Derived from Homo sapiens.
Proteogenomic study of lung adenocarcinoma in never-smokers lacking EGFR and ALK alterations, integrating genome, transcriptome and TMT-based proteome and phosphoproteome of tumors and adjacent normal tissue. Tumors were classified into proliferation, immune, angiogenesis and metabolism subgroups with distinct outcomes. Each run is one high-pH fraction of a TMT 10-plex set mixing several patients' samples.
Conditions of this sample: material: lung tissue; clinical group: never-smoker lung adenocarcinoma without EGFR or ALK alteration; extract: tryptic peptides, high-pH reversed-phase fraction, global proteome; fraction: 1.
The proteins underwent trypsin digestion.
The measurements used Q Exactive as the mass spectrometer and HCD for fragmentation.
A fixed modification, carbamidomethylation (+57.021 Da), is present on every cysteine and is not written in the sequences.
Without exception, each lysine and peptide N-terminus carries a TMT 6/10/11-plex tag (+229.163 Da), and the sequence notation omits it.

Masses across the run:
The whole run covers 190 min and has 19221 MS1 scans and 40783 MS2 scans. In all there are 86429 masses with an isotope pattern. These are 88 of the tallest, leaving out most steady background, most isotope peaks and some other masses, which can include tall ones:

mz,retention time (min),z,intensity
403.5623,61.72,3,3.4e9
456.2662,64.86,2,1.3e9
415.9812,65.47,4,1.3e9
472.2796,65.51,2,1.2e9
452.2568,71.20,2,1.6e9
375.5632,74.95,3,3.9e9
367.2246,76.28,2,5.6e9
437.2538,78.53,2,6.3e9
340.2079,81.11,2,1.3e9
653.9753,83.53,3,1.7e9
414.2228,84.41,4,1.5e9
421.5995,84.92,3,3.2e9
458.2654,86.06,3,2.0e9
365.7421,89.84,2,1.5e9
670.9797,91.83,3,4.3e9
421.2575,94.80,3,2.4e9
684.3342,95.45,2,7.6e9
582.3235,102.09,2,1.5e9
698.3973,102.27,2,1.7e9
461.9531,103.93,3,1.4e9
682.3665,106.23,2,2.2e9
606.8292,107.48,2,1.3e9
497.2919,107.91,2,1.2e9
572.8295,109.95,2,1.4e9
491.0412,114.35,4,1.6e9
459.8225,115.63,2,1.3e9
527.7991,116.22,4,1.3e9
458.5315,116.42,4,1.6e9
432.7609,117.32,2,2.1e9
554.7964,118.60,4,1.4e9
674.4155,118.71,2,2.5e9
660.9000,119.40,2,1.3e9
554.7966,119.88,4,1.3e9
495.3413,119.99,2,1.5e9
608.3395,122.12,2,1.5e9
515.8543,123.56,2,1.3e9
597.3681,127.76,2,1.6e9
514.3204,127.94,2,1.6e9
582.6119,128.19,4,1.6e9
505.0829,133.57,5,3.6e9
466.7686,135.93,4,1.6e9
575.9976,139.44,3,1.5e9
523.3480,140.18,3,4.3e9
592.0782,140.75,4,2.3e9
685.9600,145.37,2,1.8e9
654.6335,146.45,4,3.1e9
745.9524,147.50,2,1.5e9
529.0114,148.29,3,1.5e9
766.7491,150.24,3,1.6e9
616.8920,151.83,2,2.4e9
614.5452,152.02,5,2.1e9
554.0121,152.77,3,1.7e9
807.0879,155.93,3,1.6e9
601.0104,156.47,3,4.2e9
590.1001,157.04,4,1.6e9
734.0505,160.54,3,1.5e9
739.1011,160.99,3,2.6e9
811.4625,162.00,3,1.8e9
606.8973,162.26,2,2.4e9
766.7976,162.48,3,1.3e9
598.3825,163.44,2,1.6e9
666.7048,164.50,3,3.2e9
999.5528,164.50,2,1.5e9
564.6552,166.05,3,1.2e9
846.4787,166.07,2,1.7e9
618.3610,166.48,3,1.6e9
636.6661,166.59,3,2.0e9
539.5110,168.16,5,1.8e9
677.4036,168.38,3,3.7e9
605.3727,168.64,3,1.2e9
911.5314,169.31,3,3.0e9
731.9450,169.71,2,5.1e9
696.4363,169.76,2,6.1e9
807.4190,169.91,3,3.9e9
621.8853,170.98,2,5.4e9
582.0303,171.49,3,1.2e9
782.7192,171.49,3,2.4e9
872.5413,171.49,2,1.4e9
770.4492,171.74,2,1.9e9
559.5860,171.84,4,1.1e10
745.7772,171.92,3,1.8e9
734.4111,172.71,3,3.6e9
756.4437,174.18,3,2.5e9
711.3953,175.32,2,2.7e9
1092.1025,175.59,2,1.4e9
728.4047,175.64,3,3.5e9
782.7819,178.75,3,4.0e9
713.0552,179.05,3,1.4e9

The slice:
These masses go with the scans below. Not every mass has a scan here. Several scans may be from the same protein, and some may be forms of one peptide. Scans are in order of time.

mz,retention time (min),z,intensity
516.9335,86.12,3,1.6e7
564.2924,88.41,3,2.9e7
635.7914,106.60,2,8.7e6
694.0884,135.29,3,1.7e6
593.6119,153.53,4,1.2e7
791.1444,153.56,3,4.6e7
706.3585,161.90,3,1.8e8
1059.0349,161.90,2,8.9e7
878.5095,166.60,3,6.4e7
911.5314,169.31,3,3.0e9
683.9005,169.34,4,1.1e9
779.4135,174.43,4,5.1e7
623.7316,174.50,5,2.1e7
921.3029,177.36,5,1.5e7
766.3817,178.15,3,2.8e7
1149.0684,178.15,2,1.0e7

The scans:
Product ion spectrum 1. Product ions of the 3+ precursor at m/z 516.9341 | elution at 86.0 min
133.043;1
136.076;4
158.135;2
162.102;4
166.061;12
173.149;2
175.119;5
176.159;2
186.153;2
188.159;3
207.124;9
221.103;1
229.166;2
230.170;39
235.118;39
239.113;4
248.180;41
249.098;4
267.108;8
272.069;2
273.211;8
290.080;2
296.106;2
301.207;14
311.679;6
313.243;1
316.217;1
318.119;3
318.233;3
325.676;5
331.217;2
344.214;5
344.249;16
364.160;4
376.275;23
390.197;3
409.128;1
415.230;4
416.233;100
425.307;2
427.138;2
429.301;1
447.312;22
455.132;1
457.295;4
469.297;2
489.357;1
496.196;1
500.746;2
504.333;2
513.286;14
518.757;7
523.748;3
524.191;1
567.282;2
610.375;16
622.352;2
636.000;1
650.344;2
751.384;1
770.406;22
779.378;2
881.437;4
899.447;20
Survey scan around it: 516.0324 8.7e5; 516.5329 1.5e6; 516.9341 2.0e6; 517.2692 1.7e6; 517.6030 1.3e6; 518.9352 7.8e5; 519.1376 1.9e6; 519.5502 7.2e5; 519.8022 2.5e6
Fragment assignments:
376.275 → y(1) +K
447.312 → y(2) +A
610.375 → y(3) +Y
770.406 → y(4) +C
899.447 → y(5) +E
518.757 → y(6)++ +H
567.282 → y(7)++ +P
301.207 → b(1) +A
416.233 → b(2) +D
513.286 → b(3) +P
650.344 → b(4) +H
325.676 → b(4)++
390.197 → b(5)++ +E
429.301 → y(2)-H2O
881.437 → y(5)-H2O
273.211 → a(1)
622.352 → a(4)
207.124 → int(PH-CO)
235.118 → int(PH)
239.113 → int(HE-CO)
249.098 → int(HE-H2O)
267.108 → int(HE)
272.069 → int(EC-H2O)
290.080 → int(EC)
364.160 → int(PHE)
409.128 → int(HEC-H2O)
427.138 → int(HEC)
524.191 → int(PHEC)
133.043 → imm C(cam)
136.076 → imm Y
230.170 → cleaved tag
Best candidate: ADPHECYAK 0.99
Source protein: Albumin (ALB, P02768)

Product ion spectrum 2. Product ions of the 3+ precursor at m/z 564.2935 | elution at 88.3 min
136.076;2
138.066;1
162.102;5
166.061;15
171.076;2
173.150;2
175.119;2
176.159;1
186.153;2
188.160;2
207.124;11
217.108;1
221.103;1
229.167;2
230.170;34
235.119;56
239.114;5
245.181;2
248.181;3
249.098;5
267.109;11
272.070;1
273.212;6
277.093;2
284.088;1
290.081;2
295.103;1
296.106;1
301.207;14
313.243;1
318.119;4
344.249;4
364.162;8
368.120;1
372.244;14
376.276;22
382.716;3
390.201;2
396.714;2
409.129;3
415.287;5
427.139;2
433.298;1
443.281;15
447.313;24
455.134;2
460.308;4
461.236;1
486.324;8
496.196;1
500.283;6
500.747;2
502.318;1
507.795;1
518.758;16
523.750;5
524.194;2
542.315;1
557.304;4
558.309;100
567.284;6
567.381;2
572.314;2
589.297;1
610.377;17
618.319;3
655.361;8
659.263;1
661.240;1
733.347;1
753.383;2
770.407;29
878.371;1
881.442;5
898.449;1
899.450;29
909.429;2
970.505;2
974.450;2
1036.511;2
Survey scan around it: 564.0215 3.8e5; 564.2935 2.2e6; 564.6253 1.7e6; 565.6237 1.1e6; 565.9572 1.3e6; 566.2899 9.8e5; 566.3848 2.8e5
Relative to scan 1, the neutral mass is about 142.08 Da heavier. Shared peaks include scan 1's b(1), y(1), y(2), y(3), y(4), y(5), y(6)++ and y(7)++. Moved by the same mass, divided by the ion's charge: that scan's b(2) to 558.309 (b(4) here), b(3) to 655.361 (b(5) here), b(4)++ to 396.714 (b(6)++ here), b(5)++ to 461.236 (b(7)++ here).
Fragment assignments:
376.276 → y(1) +K
447.313 → y(2) +A
610.377 → y(3) +Y
770.407 → y(4) +C
899.450 → y(5) +E
1036.511 → y(6) +H
518.758 → y(6)++
567.284 → y(7)++ +P
301.207 → b(1) +A
372.244 → b(2) +A
443.281 → b(3) +A
558.309 → b(4) +D
655.361 → b(5) +P
396.714 → b(6)++ +H
461.236 → b(7)++ +E
753.383 → y(4)-NH3
881.442 → y(5)-H2O
273.212 → a(1)
344.249 → a(2)
415.287 → a(3)
207.124 → int(PH-CO)
235.119 → int(PH)
239.114 → int(HE-CO)
249.098 → int(HE-H2O)
267.109 → int(HE)
272.070 → int(EC-H2O)
290.081 → int(EC)
364.162 → int(PHE)
409.129 → int(HEC-H2O)
427.139 → int(HEC)
524.194 → int(PHEC)
136.076 → imm Y
230.170 → cleaved tag
Best candidate: AAADPHECYAK 0.99
Source protein: Albumin (ALB, P02768)

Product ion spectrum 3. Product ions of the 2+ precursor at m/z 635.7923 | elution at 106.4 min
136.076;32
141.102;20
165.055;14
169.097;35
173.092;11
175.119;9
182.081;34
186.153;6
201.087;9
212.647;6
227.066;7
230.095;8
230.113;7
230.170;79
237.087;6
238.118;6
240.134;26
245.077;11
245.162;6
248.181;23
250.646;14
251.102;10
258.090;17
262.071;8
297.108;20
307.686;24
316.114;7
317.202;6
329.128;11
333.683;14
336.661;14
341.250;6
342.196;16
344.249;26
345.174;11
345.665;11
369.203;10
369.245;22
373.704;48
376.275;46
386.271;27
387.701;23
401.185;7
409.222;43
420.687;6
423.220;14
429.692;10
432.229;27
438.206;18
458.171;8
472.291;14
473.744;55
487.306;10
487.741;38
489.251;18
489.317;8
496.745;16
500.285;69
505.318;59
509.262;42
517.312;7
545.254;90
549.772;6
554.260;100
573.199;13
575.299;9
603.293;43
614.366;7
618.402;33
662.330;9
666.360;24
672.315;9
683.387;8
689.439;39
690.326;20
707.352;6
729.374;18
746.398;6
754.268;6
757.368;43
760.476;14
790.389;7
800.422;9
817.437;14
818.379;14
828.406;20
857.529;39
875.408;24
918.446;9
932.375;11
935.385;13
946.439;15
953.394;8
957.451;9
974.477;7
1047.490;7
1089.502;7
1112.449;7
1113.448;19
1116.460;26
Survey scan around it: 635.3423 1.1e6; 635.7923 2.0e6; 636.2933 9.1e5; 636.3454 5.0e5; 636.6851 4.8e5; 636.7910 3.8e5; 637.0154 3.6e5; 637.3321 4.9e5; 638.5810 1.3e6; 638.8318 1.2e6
Fragment assignments:
182.081 → y(1) +Y
297.108 → y(2) +D
754.268 → y(6)
386.271 → b(1) +R
517.312 → b(2) +M
614.366 → b(3) +P
387.701 → b(4)++ +C
423.220 → b(5)++ +A
974.477 → b(6) +E
487.741 → b(6)++
1089.502 → b(7) +D
545.254 → b(7)++
500.285 → b(2)-NH3
757.368 → b(4)-NH3
828.406 → b(5)-NH3
957.451 → b(6)-NH3
489.317 → a(2)
316.114 → int(AED)
329.128 → int(PCA)
458.171 → int(PCAE)
573.199 → int(PCAED)
136.076 → imm Y
230.170 → cleaved tag
Best candidate: RMPCAEDY 0.99
Source protein: Albumin (ALB, P02768)

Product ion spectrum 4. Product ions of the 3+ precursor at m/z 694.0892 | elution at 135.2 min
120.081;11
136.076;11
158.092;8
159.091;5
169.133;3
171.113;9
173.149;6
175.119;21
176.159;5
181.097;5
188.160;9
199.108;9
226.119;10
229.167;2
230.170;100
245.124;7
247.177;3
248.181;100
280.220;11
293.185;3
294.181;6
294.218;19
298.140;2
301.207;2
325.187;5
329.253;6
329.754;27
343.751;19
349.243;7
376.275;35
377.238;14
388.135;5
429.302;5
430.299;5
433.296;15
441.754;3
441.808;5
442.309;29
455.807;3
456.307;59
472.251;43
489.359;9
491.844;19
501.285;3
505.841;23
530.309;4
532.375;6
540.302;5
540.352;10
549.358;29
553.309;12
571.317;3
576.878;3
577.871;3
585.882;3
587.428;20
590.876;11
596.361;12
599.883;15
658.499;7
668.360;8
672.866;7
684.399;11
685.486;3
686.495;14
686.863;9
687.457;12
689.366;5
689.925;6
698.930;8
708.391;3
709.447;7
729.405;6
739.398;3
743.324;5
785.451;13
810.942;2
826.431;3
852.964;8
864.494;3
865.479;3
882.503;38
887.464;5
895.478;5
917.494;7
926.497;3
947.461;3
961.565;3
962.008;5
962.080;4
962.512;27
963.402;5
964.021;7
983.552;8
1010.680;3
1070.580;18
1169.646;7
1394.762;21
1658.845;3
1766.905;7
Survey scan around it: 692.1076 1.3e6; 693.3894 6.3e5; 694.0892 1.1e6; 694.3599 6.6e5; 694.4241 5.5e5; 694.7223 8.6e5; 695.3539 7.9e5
Fragment assignments:
175.119 → y(1) +R
472.251 → y(4) +E(-18.01)VS
571.317 → y(5) +V
684.399 → y(6) +L
785.451 → y(7) +T
882.503 → y(8) +P
441.754 → y(8)++
983.552 → y(9) +T
1070.580 → y(10) +S
1169.646 → y(11) +V
1394.762 → y(13) +PQ
587.428 → b(1) +K
294.218 → b(1)++
686.495 → b(2) +V
343.751 → b(2)++
456.307 → b(4)++ +PQ
1010.680 → b(5) +V
505.841 → b(5)++
549.358 → b(6)++ +S
599.883 → b(7)++ +T
698.930 → b(9)++ +PT
158.092 → y(1)-NH3
245.124 → y(2)-NH3
553.309 → y(5)-H2O
864.494 → y(8)-H2O
865.479 → y(8)-NH3
689.366 → y(13)-NH3++
540.352 → b(6)-H2O++
590.876 → b(7)-H2O++
689.925 → b(9)-H2O++
658.499 → a(2)
298.140 → int(E(-18.01)VS)
325.187 → int(VPQ)
230.170 → cleaved tag
Best candidate: KVPQVSTPTLVE(-18.01)VSR 0.75 / KVPQVSTPTLVEVS(-18.01)R 0.10
Source protein: Albumin (ALB, P02768)

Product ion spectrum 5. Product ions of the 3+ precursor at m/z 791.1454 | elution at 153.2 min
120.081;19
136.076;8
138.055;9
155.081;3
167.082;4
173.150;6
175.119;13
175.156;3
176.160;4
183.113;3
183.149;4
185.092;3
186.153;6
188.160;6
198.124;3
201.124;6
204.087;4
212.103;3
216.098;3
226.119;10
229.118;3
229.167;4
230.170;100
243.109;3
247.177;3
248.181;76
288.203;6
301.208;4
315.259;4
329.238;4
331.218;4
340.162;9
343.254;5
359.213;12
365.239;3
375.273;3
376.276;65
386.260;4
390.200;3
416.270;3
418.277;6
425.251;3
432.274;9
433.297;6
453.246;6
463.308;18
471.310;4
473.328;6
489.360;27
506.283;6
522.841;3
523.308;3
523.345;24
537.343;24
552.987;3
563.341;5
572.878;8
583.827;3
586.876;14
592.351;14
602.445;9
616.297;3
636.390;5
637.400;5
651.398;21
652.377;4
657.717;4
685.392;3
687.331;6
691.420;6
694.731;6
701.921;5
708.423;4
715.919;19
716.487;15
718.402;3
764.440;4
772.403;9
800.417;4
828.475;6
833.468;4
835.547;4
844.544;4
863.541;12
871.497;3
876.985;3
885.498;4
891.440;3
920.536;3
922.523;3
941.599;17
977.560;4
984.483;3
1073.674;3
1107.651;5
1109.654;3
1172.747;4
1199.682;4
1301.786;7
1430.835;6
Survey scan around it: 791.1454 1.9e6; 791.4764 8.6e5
Fragment assignments:
376.276 → y(1) +K
489.360 → y(2) +I
602.445 → y(3) +L
716.487 → y(4) +N
844.544 → y(5) +Q
941.599 → y(6) +P
1199.682 → y(8) +EE
359.213 → b(1) +E
506.283 → b(2) +F
863.541 → b(3) +K
432.274 → b(3)++
1073.674 → b(5) +PL
537.343 → b(5)++
1172.747 → b(6) +V
586.876 → b(6)++
1301.786 → b(7) +E
651.398 → b(7)++
1430.835 → b(8) +E
715.919 → b(8)++
764.440 → b(9)++ +P
828.475 → b(10)++ +Q
885.498 → b(11)++ +N
876.985 → b(11)-NH3++
331.218 → a(1)
835.547 → a(3)
340.162 → int(PQN)
453.246 → int(PQNL)
120.081 → imm F
230.170 → cleaved tag
Best candidate: EFKPLVEEPQNLIK 0.99
Source protein: Albumin (ALB, P02768)

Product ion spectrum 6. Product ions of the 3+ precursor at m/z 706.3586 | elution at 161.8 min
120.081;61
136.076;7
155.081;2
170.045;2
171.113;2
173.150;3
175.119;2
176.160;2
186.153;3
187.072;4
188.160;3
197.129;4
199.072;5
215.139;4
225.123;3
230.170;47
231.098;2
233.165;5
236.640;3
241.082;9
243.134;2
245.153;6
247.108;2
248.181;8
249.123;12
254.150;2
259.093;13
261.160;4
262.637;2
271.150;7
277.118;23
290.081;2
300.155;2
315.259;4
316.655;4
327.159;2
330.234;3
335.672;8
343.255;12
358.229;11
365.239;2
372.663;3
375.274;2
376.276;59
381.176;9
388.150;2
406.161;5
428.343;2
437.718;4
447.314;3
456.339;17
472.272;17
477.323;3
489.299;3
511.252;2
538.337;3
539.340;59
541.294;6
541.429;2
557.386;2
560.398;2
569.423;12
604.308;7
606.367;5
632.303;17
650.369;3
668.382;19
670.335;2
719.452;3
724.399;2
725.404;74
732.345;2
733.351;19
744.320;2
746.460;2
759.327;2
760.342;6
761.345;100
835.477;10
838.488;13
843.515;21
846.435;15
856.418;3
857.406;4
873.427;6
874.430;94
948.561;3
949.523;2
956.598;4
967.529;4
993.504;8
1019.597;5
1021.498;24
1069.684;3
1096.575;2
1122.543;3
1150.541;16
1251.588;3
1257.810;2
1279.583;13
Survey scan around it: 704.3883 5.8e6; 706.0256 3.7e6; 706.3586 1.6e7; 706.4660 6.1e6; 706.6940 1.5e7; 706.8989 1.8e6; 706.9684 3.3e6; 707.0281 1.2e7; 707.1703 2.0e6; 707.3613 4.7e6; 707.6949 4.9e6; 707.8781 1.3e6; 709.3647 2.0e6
Fragment assignments:
376.276 → y(1) +K
539.340 → y(2) +Y
668.382 → y(3) +E
725.404 → y(4) +G
838.488 → y(5) +L
967.529 → y(6) +Q(+0.98)
1096.575 → y(7) +E
358.229 → b(1) +Q
472.272 → b(2) +N
632.303 → b(3) +C
761.345 → b(4) +E
874.430 → b(5) +L
1021.498 → b(6) +F
1150.541 → b(7) +E
1279.583 → b(8) +Q(+0.98)
650.369 → y(3)-H2O
949.523 → y(6)-H2O
744.320 → b(4)-NH3
856.418 → b(5)-H2O
857.406 → b(5)-NH3
330.234 → a(1)
604.308 → a(3)
733.351 → a(4)
846.435 → a(5)
993.504 → a(6)
1122.543 → a(7)
1251.588 → a(8)
171.113 → int(LG)
187.072 → int(GE)
215.139 → int(EL-CO)
225.123 → int(EL-H2O)
231.098 → int(EQ(+0.98)-CO)
233.165 → int(LF-CO)
241.082 → int(EQ(+0.98)-H2O)
243.134 → int(EL)
249.123 → int(FE-CO)
259.093 → int(EQ(+0.98))
261.160 → int(LF)
277.118 → int(FE)
290.081 → int(CE)
300.155 → int(Q(+0.98)LG)
388.150 → int(FEQ(+0.98)-H2O)
406.161 → int(FEQ(+0.98))
120.081 → imm F
136.076 → imm Y
230.170 → cleaved tag
Best candidate: QNCELFEQ(+0.98)LGEYK 0.99
Source protein: Albumin (ALB, P02768)

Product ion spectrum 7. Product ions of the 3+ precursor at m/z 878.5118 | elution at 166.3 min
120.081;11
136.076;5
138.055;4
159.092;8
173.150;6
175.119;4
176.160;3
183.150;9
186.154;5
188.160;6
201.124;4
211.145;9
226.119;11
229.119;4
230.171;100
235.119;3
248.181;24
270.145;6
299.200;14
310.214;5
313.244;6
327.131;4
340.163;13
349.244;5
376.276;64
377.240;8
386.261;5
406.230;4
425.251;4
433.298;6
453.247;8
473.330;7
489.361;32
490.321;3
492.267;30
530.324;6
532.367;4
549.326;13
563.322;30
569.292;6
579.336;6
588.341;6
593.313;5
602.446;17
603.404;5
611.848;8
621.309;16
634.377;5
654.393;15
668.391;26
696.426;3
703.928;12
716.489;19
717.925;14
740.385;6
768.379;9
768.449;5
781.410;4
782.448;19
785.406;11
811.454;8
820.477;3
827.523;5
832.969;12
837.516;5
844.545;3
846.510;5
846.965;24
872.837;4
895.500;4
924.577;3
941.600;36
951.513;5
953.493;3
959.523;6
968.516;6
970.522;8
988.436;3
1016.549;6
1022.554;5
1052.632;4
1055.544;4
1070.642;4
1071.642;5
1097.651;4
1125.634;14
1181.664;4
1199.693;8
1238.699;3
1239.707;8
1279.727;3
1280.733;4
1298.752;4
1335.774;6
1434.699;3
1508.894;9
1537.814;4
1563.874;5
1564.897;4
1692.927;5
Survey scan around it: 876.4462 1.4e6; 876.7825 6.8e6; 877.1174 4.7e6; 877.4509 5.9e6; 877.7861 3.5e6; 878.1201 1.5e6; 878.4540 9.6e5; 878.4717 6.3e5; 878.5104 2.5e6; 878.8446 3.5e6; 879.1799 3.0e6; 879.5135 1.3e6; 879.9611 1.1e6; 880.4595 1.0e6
Against scan 5, the neutral mass is about 262.10 Da heavier. Shared peaks include scan 5's y(1), y(2), y(3), y(4), y(5), y(6) and y(8). Moved by the same mass, divided by the ion's charge: that scan's b(1) to 621.309 (b(3) here), b(2) to 768.379 (b(4) here), b(3) to 1125.634 (b(5) here), b(3)++ to 563.322 (b(5)++ here), b(5) to 1335.774 (b(7) here).
Fragment assignments:
376.276 → y(1) +K
489.361 → y(2) +I
602.446 → y(3) +L
716.489 → y(4) +N
844.545 → y(5) +Q
941.600 → y(6) +P
1070.642 → y(7) +E
1199.693 → y(8) +E
1298.752 → y(9) +V
1508.894 → y(11) +PL
1071.642 → y(14)++ +EFK
377.240 → b(1) +F
492.267 → b(2) +D
621.309 → b(3) +E
768.379 → b(4) +F
1125.634 → b(5) +K
563.322 → b(5)++
611.848 → b(6)++ +P
1335.774 → b(7) +L
668.391 → b(7)++
717.925 → b(8)++ +V
1563.874 → b(9) +E
782.448 → b(9)++
1692.927 → b(10) +E
846.965 → b(10)++
895.500 → b(11)++ +P
959.523 → b(12)++ +Q
1016.549 → b(13)++ +N
827.523 → y(5)-NH3
924.577 → y(6)-NH3
1052.632 → y(7)-H2O
1280.733 → y(9)-H2O
349.244 → a(1)
593.313 → a(3)
740.385 → a(4)
872.837 → parent-NH3+++
183.150 → int(PL-CO)
201.124 → int(VE-CO)
211.145 → int(PL)
226.119 → int(PQ)
229.119 → int(VE)
310.214 → int(PLV)
340.163 → int(PQN)
453.247 → int(PQNL)
634.377 → int(EFK)
120.081 → imm F
230.171 → cleaved tag
Best candidate: FDEFKPLVEEPQNLIK 0.99
Source protein: Albumin (ALB, P02768)

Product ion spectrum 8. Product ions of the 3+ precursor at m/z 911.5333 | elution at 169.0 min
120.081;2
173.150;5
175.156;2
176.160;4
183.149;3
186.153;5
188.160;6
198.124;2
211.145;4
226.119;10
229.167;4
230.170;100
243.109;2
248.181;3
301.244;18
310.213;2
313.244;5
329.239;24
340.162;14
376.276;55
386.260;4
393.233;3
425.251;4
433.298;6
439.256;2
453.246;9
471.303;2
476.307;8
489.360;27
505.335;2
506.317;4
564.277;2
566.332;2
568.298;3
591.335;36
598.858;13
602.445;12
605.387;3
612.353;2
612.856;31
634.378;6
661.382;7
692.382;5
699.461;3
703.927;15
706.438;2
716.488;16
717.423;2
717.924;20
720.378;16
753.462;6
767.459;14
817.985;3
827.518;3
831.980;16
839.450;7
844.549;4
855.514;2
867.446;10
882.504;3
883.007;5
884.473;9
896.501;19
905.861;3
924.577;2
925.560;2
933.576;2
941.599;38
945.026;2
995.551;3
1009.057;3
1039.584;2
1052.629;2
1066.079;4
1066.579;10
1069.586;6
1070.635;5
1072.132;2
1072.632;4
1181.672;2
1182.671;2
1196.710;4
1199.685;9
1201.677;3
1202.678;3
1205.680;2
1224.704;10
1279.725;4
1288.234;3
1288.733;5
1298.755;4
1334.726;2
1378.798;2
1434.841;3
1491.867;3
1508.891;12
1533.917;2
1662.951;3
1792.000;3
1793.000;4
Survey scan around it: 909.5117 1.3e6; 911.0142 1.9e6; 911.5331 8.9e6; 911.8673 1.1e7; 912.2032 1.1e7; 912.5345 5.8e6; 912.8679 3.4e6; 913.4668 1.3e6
Against scan 7, this peptide measures about 99.06 Da heavier. The peaks in common include that scan's y(3), y(4), y(5), y(6), y(7), y(8), y(9) and y(11). Moved by the same mass: that scan's b(1) to 476.307 (b(2) here), b(2) to 591.335 (b(3) here), b(3) to 720.378 (b(4) here), b(4) to 867.446 (b(5) here), b(5) to 1224.704 (b(6) here).
Fragment assignments:
376.276 → y(1) +K
489.360 → y(2) +I
602.445 → y(3) +L
716.488 → y(4) +N
844.549 → y(5) +Q
941.599 → y(6) +P
471.303 → y(6)++
1070.635 → y(7) +E
1199.685 → y(8) +E
1298.755 → y(9) +V
1508.891 → y(11) +PL
933.576 → y(12)++ +K
1202.678 → y(16)++
329.239 → b(1) +V
476.307 → b(2) +F
591.335 → b(3) +D
720.378 → b(4) +E
867.446 → b(5) +F
1224.704 → b(6) +K
612.856 → b(6)++
661.382 → b(7)++ +P
1434.841 → b(8) +L
717.924 → b(8)++
1533.917 → b(9) +V
767.459 → b(9)++
1662.951 → b(10) +E
831.980 → b(10)++
1792.000 → b(11) +E
896.501 → b(11)++
945.026 → b(12)++ +P
1009.057 → b(13)++ +Q
1066.079 → b(14)++ +N
699.461 → y(4)-NH3
827.518 → y(5)-NH3
924.577 → y(6)-NH3
1052.629 → y(7)-H2O
1181.672 → y(8)-H2O
1491.867 → y(11)-NH3
301.244 → a(1)
692.382 → a(4)
839.450 → a(5)
1196.710 → a(6)
905.861 → parent-NH3+++
183.149 → int(PL-CO)
198.124 → int(PQ-CO)
211.145 → int(PL)
226.119 → int(PQ)
243.109 → int(QN)
310.213 → int(PLV)
340.162 → int(PQN)
439.256 → int(PLVE)
453.246 → int(PQNL)
505.335 → int(FK)
566.332 → int(PQNLI)
568.298 → int(PLVEE)
634.378 → int(EFK)
120.081 → imm F
230.170 → cleaved tag
1182.671 → y(8)-H2O isotope
1793.000 → b(11) isotope
Best candidate: VFDEFKPLVEEPQNLIK 0.99
Source protein: Albumin (ALB, P02768)

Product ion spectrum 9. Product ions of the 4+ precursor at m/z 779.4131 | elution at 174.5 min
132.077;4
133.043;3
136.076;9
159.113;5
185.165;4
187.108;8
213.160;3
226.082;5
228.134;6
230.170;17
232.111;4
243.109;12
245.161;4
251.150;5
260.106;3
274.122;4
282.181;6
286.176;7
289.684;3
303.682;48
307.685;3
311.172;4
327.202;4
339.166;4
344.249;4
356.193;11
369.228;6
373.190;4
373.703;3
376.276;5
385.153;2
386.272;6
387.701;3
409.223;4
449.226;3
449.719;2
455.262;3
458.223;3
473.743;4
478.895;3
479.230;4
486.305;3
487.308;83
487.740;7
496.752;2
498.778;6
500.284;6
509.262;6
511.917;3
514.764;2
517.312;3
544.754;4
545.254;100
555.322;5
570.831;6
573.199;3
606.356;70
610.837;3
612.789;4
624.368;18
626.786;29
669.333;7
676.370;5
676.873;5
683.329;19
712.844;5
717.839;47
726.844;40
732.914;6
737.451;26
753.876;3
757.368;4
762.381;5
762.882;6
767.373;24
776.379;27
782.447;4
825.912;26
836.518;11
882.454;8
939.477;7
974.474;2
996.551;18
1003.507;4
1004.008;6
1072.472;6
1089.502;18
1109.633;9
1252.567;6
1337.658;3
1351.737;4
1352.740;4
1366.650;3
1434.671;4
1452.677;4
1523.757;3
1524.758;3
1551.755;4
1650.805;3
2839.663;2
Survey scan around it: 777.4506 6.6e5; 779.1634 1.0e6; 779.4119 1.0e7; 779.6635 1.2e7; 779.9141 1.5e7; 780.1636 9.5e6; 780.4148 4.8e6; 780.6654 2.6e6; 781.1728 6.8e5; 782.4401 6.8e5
Relative to scan 3, this peptide measures about 1844.05 Da heavier. Recurring here: scan 3's b(1), b(2), b(4)++, b(6), b(6)++, b(7) and b(7)++.
Fragment assignments:
376.276 → y(1) +K
487.308 → y(2) +E(-18.01)
624.368 → y(3) +H
737.451 → y(4) +L
369.228 → y(4)++
836.518 → y(5) +V
996.551 → y(6) +C
498.778 → y(6)++
1109.633 → y(7) +L
555.322 → y(7)++
1351.737 → y(9) +NQ
676.370 → y(9)++
732.914 → y(10)++ +L
782.447 → y(11)++ +V
386.272 → b(1) +R
517.312 → b(2) +M
307.685 → b(3)++ +P
387.701 → b(4)++ +C
974.474 → b(6) +AE
487.740 → b(6)++
1089.502 → b(7) +D
545.254 → b(7)++
1252.567 → b(8) +Y
626.786 → b(8)++
683.329 → b(9)++ +L
1452.677 → b(10) +S
726.844 → b(10)++
1551.755 → b(11) +V
776.379 → b(11)++
1650.805 → b(12) +V
825.912 → b(12)++
882.454 → b(13)++ +L
939.477 → b(14)++ +N
1003.507 → b(15)++ +Q
606.356 → y(3)-H2O
303.682 → y(3)-H2O++
610.837 → y(8)-NH3++
500.284 → b(2)-NH3
757.368 → b(4)-NH3
479.230 → b(6)-NH3++
1072.472 → b(7)-NH3
1434.671 → b(10)-H2O
717.839 → b(10)-H2O++
767.373 → b(11)-H2O++
1523.757 → a(11)
159.113 → int(SV-CO)
185.165 → int(VL-CO)
187.108 → int(SV)
213.160 → int(VL)
228.134 → int(LN)
232.111 → int(CV-CO)
243.109 → int(NQ)
251.150 → int(LH)
260.106 → int(CV)
274.122 → int(LC)
286.176 → int(SVV)
327.202 → int(VLN)
356.193 → int(LNQ)
373.190 → int(LCV)
455.262 → int(VLNQ)
573.199 → int(PCAED)
133.043 → imm C(cam)
136.076 → imm Y
230.170 → cleaved tag
676.873 → y(9)++ isotope
1004.008 → b(15)++ isotope
1352.740 → y(9) isotope
1524.758 → a(11) isotope
Best candidate: RMPCAEDYLSVVLNQLCVLHE(-18.01)K 0.90
Source protein: Albumin (ALB, P02768)

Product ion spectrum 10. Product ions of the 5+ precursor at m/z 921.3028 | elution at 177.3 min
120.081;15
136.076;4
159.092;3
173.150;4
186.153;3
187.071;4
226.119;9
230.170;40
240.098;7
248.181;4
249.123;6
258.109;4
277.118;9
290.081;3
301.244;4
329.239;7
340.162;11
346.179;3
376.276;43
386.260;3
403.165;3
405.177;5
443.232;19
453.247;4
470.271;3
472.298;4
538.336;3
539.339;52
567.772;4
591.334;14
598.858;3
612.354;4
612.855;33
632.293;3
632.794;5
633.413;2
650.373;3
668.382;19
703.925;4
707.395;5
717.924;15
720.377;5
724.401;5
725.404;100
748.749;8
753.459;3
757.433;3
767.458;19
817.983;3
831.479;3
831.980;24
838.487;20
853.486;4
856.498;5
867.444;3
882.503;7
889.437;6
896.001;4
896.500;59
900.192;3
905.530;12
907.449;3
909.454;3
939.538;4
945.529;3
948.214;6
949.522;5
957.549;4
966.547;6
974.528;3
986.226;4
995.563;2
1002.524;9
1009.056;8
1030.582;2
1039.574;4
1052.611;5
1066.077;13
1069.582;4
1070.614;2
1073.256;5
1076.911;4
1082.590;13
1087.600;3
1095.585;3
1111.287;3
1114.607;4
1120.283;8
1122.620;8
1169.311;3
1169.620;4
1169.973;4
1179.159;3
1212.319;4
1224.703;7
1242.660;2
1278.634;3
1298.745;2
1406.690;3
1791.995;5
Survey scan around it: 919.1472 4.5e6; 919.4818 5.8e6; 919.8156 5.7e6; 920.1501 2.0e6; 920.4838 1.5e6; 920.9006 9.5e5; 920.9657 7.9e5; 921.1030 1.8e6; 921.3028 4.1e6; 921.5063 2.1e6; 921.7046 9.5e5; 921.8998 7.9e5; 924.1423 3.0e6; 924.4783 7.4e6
Fragment assignments:
376.276 → y(1) +K
539.339 → y(2) +Y
668.382 → y(3) +E
725.404 → y(4) +G
838.487 → y(5) +L
966.547 → y(6) +Q
1095.585 → y(7) +E
1242.660 → y(8) +F
329.239 → b(1) +V
591.334 → b(3) +FD
720.377 → b(4) +E
867.444 → b(5) +F
1224.703 → b(6) +K
612.855 → b(6)++
717.924 → b(8)++ +PL
767.458 → b(9)++ +V
831.980 → b(10)++ +E
1791.995 → b(11) +E
896.500 → b(11)++
1009.056 → b(13)++ +PQ
1066.077 → b(14)++ +N
1122.620 → b(15)++ +L
1179.159 → b(16)++ +I
905.530 → b(17)+++ +K
948.214 → b(18)+++ +Q
986.226 → b(19)+++ +N
1039.574 → b(20)+++ +C
1082.590 → b(21)+++ +E
1120.283 → b(22)+++ +L
1169.311 → b(23)+++ +F
1212.319 → b(24)+++ +E
650.373 → y(3)-H2O
707.395 → y(4)-H2O
949.522 → y(6)-NH3
301.244 → a(1)
187.071 → int(GE)
226.119 → int(PQ)
240.098 → int(EQ-H2O)
249.123 → int(EF-CO)
258.109 → int(EQ)
277.118 → int(EF)
290.081 → int(CE)
340.162 → int(PQN)
403.165 → int(CEL)
405.177 → int(FEQ)
453.247 → int(PQNL)
120.081 → imm F
136.076 → imm Y
230.170 → cleaved tag
Best candidate: VFDEFKPLVEEPQNLIKQNCELFEQLGEYK via the M+2 peak 0.90 / VFDEFKPLVEEPQNLIKQN(+0.98)CELFEQLGEYK via the M+1 peak 0.05
Source protein: Albumin (ALB, P02768)

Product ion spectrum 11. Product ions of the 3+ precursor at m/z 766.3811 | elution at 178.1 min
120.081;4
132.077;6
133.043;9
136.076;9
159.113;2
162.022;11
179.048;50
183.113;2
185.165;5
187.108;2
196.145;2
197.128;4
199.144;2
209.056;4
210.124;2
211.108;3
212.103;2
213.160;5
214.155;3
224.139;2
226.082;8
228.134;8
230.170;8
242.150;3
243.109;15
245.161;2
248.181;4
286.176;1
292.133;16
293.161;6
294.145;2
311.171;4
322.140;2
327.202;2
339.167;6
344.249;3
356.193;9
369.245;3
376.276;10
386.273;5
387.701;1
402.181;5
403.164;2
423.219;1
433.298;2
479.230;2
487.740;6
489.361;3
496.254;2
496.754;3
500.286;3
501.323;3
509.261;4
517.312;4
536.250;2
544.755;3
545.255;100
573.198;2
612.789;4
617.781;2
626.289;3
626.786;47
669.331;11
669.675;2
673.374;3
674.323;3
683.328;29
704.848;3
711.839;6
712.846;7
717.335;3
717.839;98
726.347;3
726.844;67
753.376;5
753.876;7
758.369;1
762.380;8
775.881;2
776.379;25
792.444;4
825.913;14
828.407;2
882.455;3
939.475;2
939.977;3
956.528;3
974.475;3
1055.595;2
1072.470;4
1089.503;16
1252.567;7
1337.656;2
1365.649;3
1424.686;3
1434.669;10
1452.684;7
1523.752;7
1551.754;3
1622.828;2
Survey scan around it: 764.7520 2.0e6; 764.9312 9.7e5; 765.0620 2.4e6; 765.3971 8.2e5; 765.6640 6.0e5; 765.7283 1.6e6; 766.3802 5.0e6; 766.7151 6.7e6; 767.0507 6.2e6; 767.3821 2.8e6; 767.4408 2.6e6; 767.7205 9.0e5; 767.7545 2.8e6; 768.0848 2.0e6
Relative to scan 3, the neutral mass is about 1026.55 Da heavier. The peaks in common include scan 3's b(1), b(2), b(4)++, b(5)++, b(6), b(6)++, b(7) and b(7)++.
Fragment assignments:
179.048 → y(1) +C
292.133 → y(2) +L
1523.752 → y(13)
386.273 → b(1) +R
517.312 → b(2) +M
387.701 → b(4)++ +PC
423.219 → b(5)++ +A
974.475 → b(6) +E
487.740 → b(6)++
1089.503 → b(7) +D
545.255 → b(7)++
1252.567 → b(8) +Y
626.786 → b(8)++
1365.649 → b(9) +L
683.328 → b(9)++
1452.684 → b(10) +S
726.844 → b(10)++
1551.754 → b(11) +V
776.379 → b(11)++
825.913 → b(12)++ +V
882.455 → b(13)++ +L
939.475 → b(14)++ +N
402.181 → y(3)-H2O
403.164 → y(3)-NH3
500.286 → b(2)-NH3
828.407 → b(5)-NH3
479.230 → b(6)-NH3++
1072.470 → b(7)-NH3
536.250 → b(7)-H2O++
617.781 → b(8)-H2O++
674.323 → b(9)-H2O++
1434.669 → b(10)-H2O
717.839 → b(10)-H2O++
1337.656 → a(9)
1424.686 → a(10)
159.113 → int(SV-CO)
185.165 → int(VL-CO)
187.108 → int(SV)
199.144 → int(VV)
213.160 → int(VL)
214.155 → int(QL-CO)
228.134 → int(LN)
242.150 → int(QL)
243.109 → int(NQ)
286.176 → int(SVV)
327.202 → int(VLN)
356.193 → int(LNQ)
573.198 → int(PCAED)
133.043 → imm C(cam)
136.076 → imm Y
230.170 → cleaved tag
939.977 → b(14)++ isotope
Best candidate: RMPCAEDYLSVVLNQLC 0.99
Source protein: Albumin (ALB, P02768)

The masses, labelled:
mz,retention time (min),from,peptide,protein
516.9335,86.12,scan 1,ADPHECYAK,ALB
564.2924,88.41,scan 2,AAADPHECYAK,ALB
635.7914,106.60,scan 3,RMPCAEDY,ALB
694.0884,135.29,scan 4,KVPQVSTPTLVE(-18.01)VSR (site uncertain),ALB
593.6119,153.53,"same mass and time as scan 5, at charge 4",EFKPLVEEPQNLIK,ALB
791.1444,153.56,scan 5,EFKPLVEEPQNLIK,ALB
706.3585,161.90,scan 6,QNCELFEQ(+0.98)LGEYK,ALB
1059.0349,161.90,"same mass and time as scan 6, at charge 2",QNCELFEQ(+0.98)LGEYK,ALB
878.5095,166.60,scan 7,FDEFKPLVEEPQNLIK,ALB
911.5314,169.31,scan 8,VFDEFKPLVEEPQNLIK,ALB
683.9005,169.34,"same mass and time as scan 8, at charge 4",VFDEFKPLVEEPQNLIK,ALB
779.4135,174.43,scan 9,RMPCAEDYLSVVLNQLCVLHE(-18.01)K,ALB
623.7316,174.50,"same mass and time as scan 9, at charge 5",RMPCAEDYLSVVLNQLCVLHE(-18.01)K,ALB
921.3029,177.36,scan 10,VFDEFKPLVEEPQNLIKQNCELFEQLGEYK via the M+2 peak,ALB
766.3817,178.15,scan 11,RMPCAEDYLSVVLNQLC,ALB
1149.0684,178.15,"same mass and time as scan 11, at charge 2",RMPCAEDYLSVVLNQLC,ALB

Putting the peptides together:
- Scans 1, 2, 3, 4, 5, 6, 7, 8, 9, 10 and 11: 11 peptides of Albumin (ALB, P02768). These scans cover residues 386-426, 438-452 and 469-490 of its 609 residues.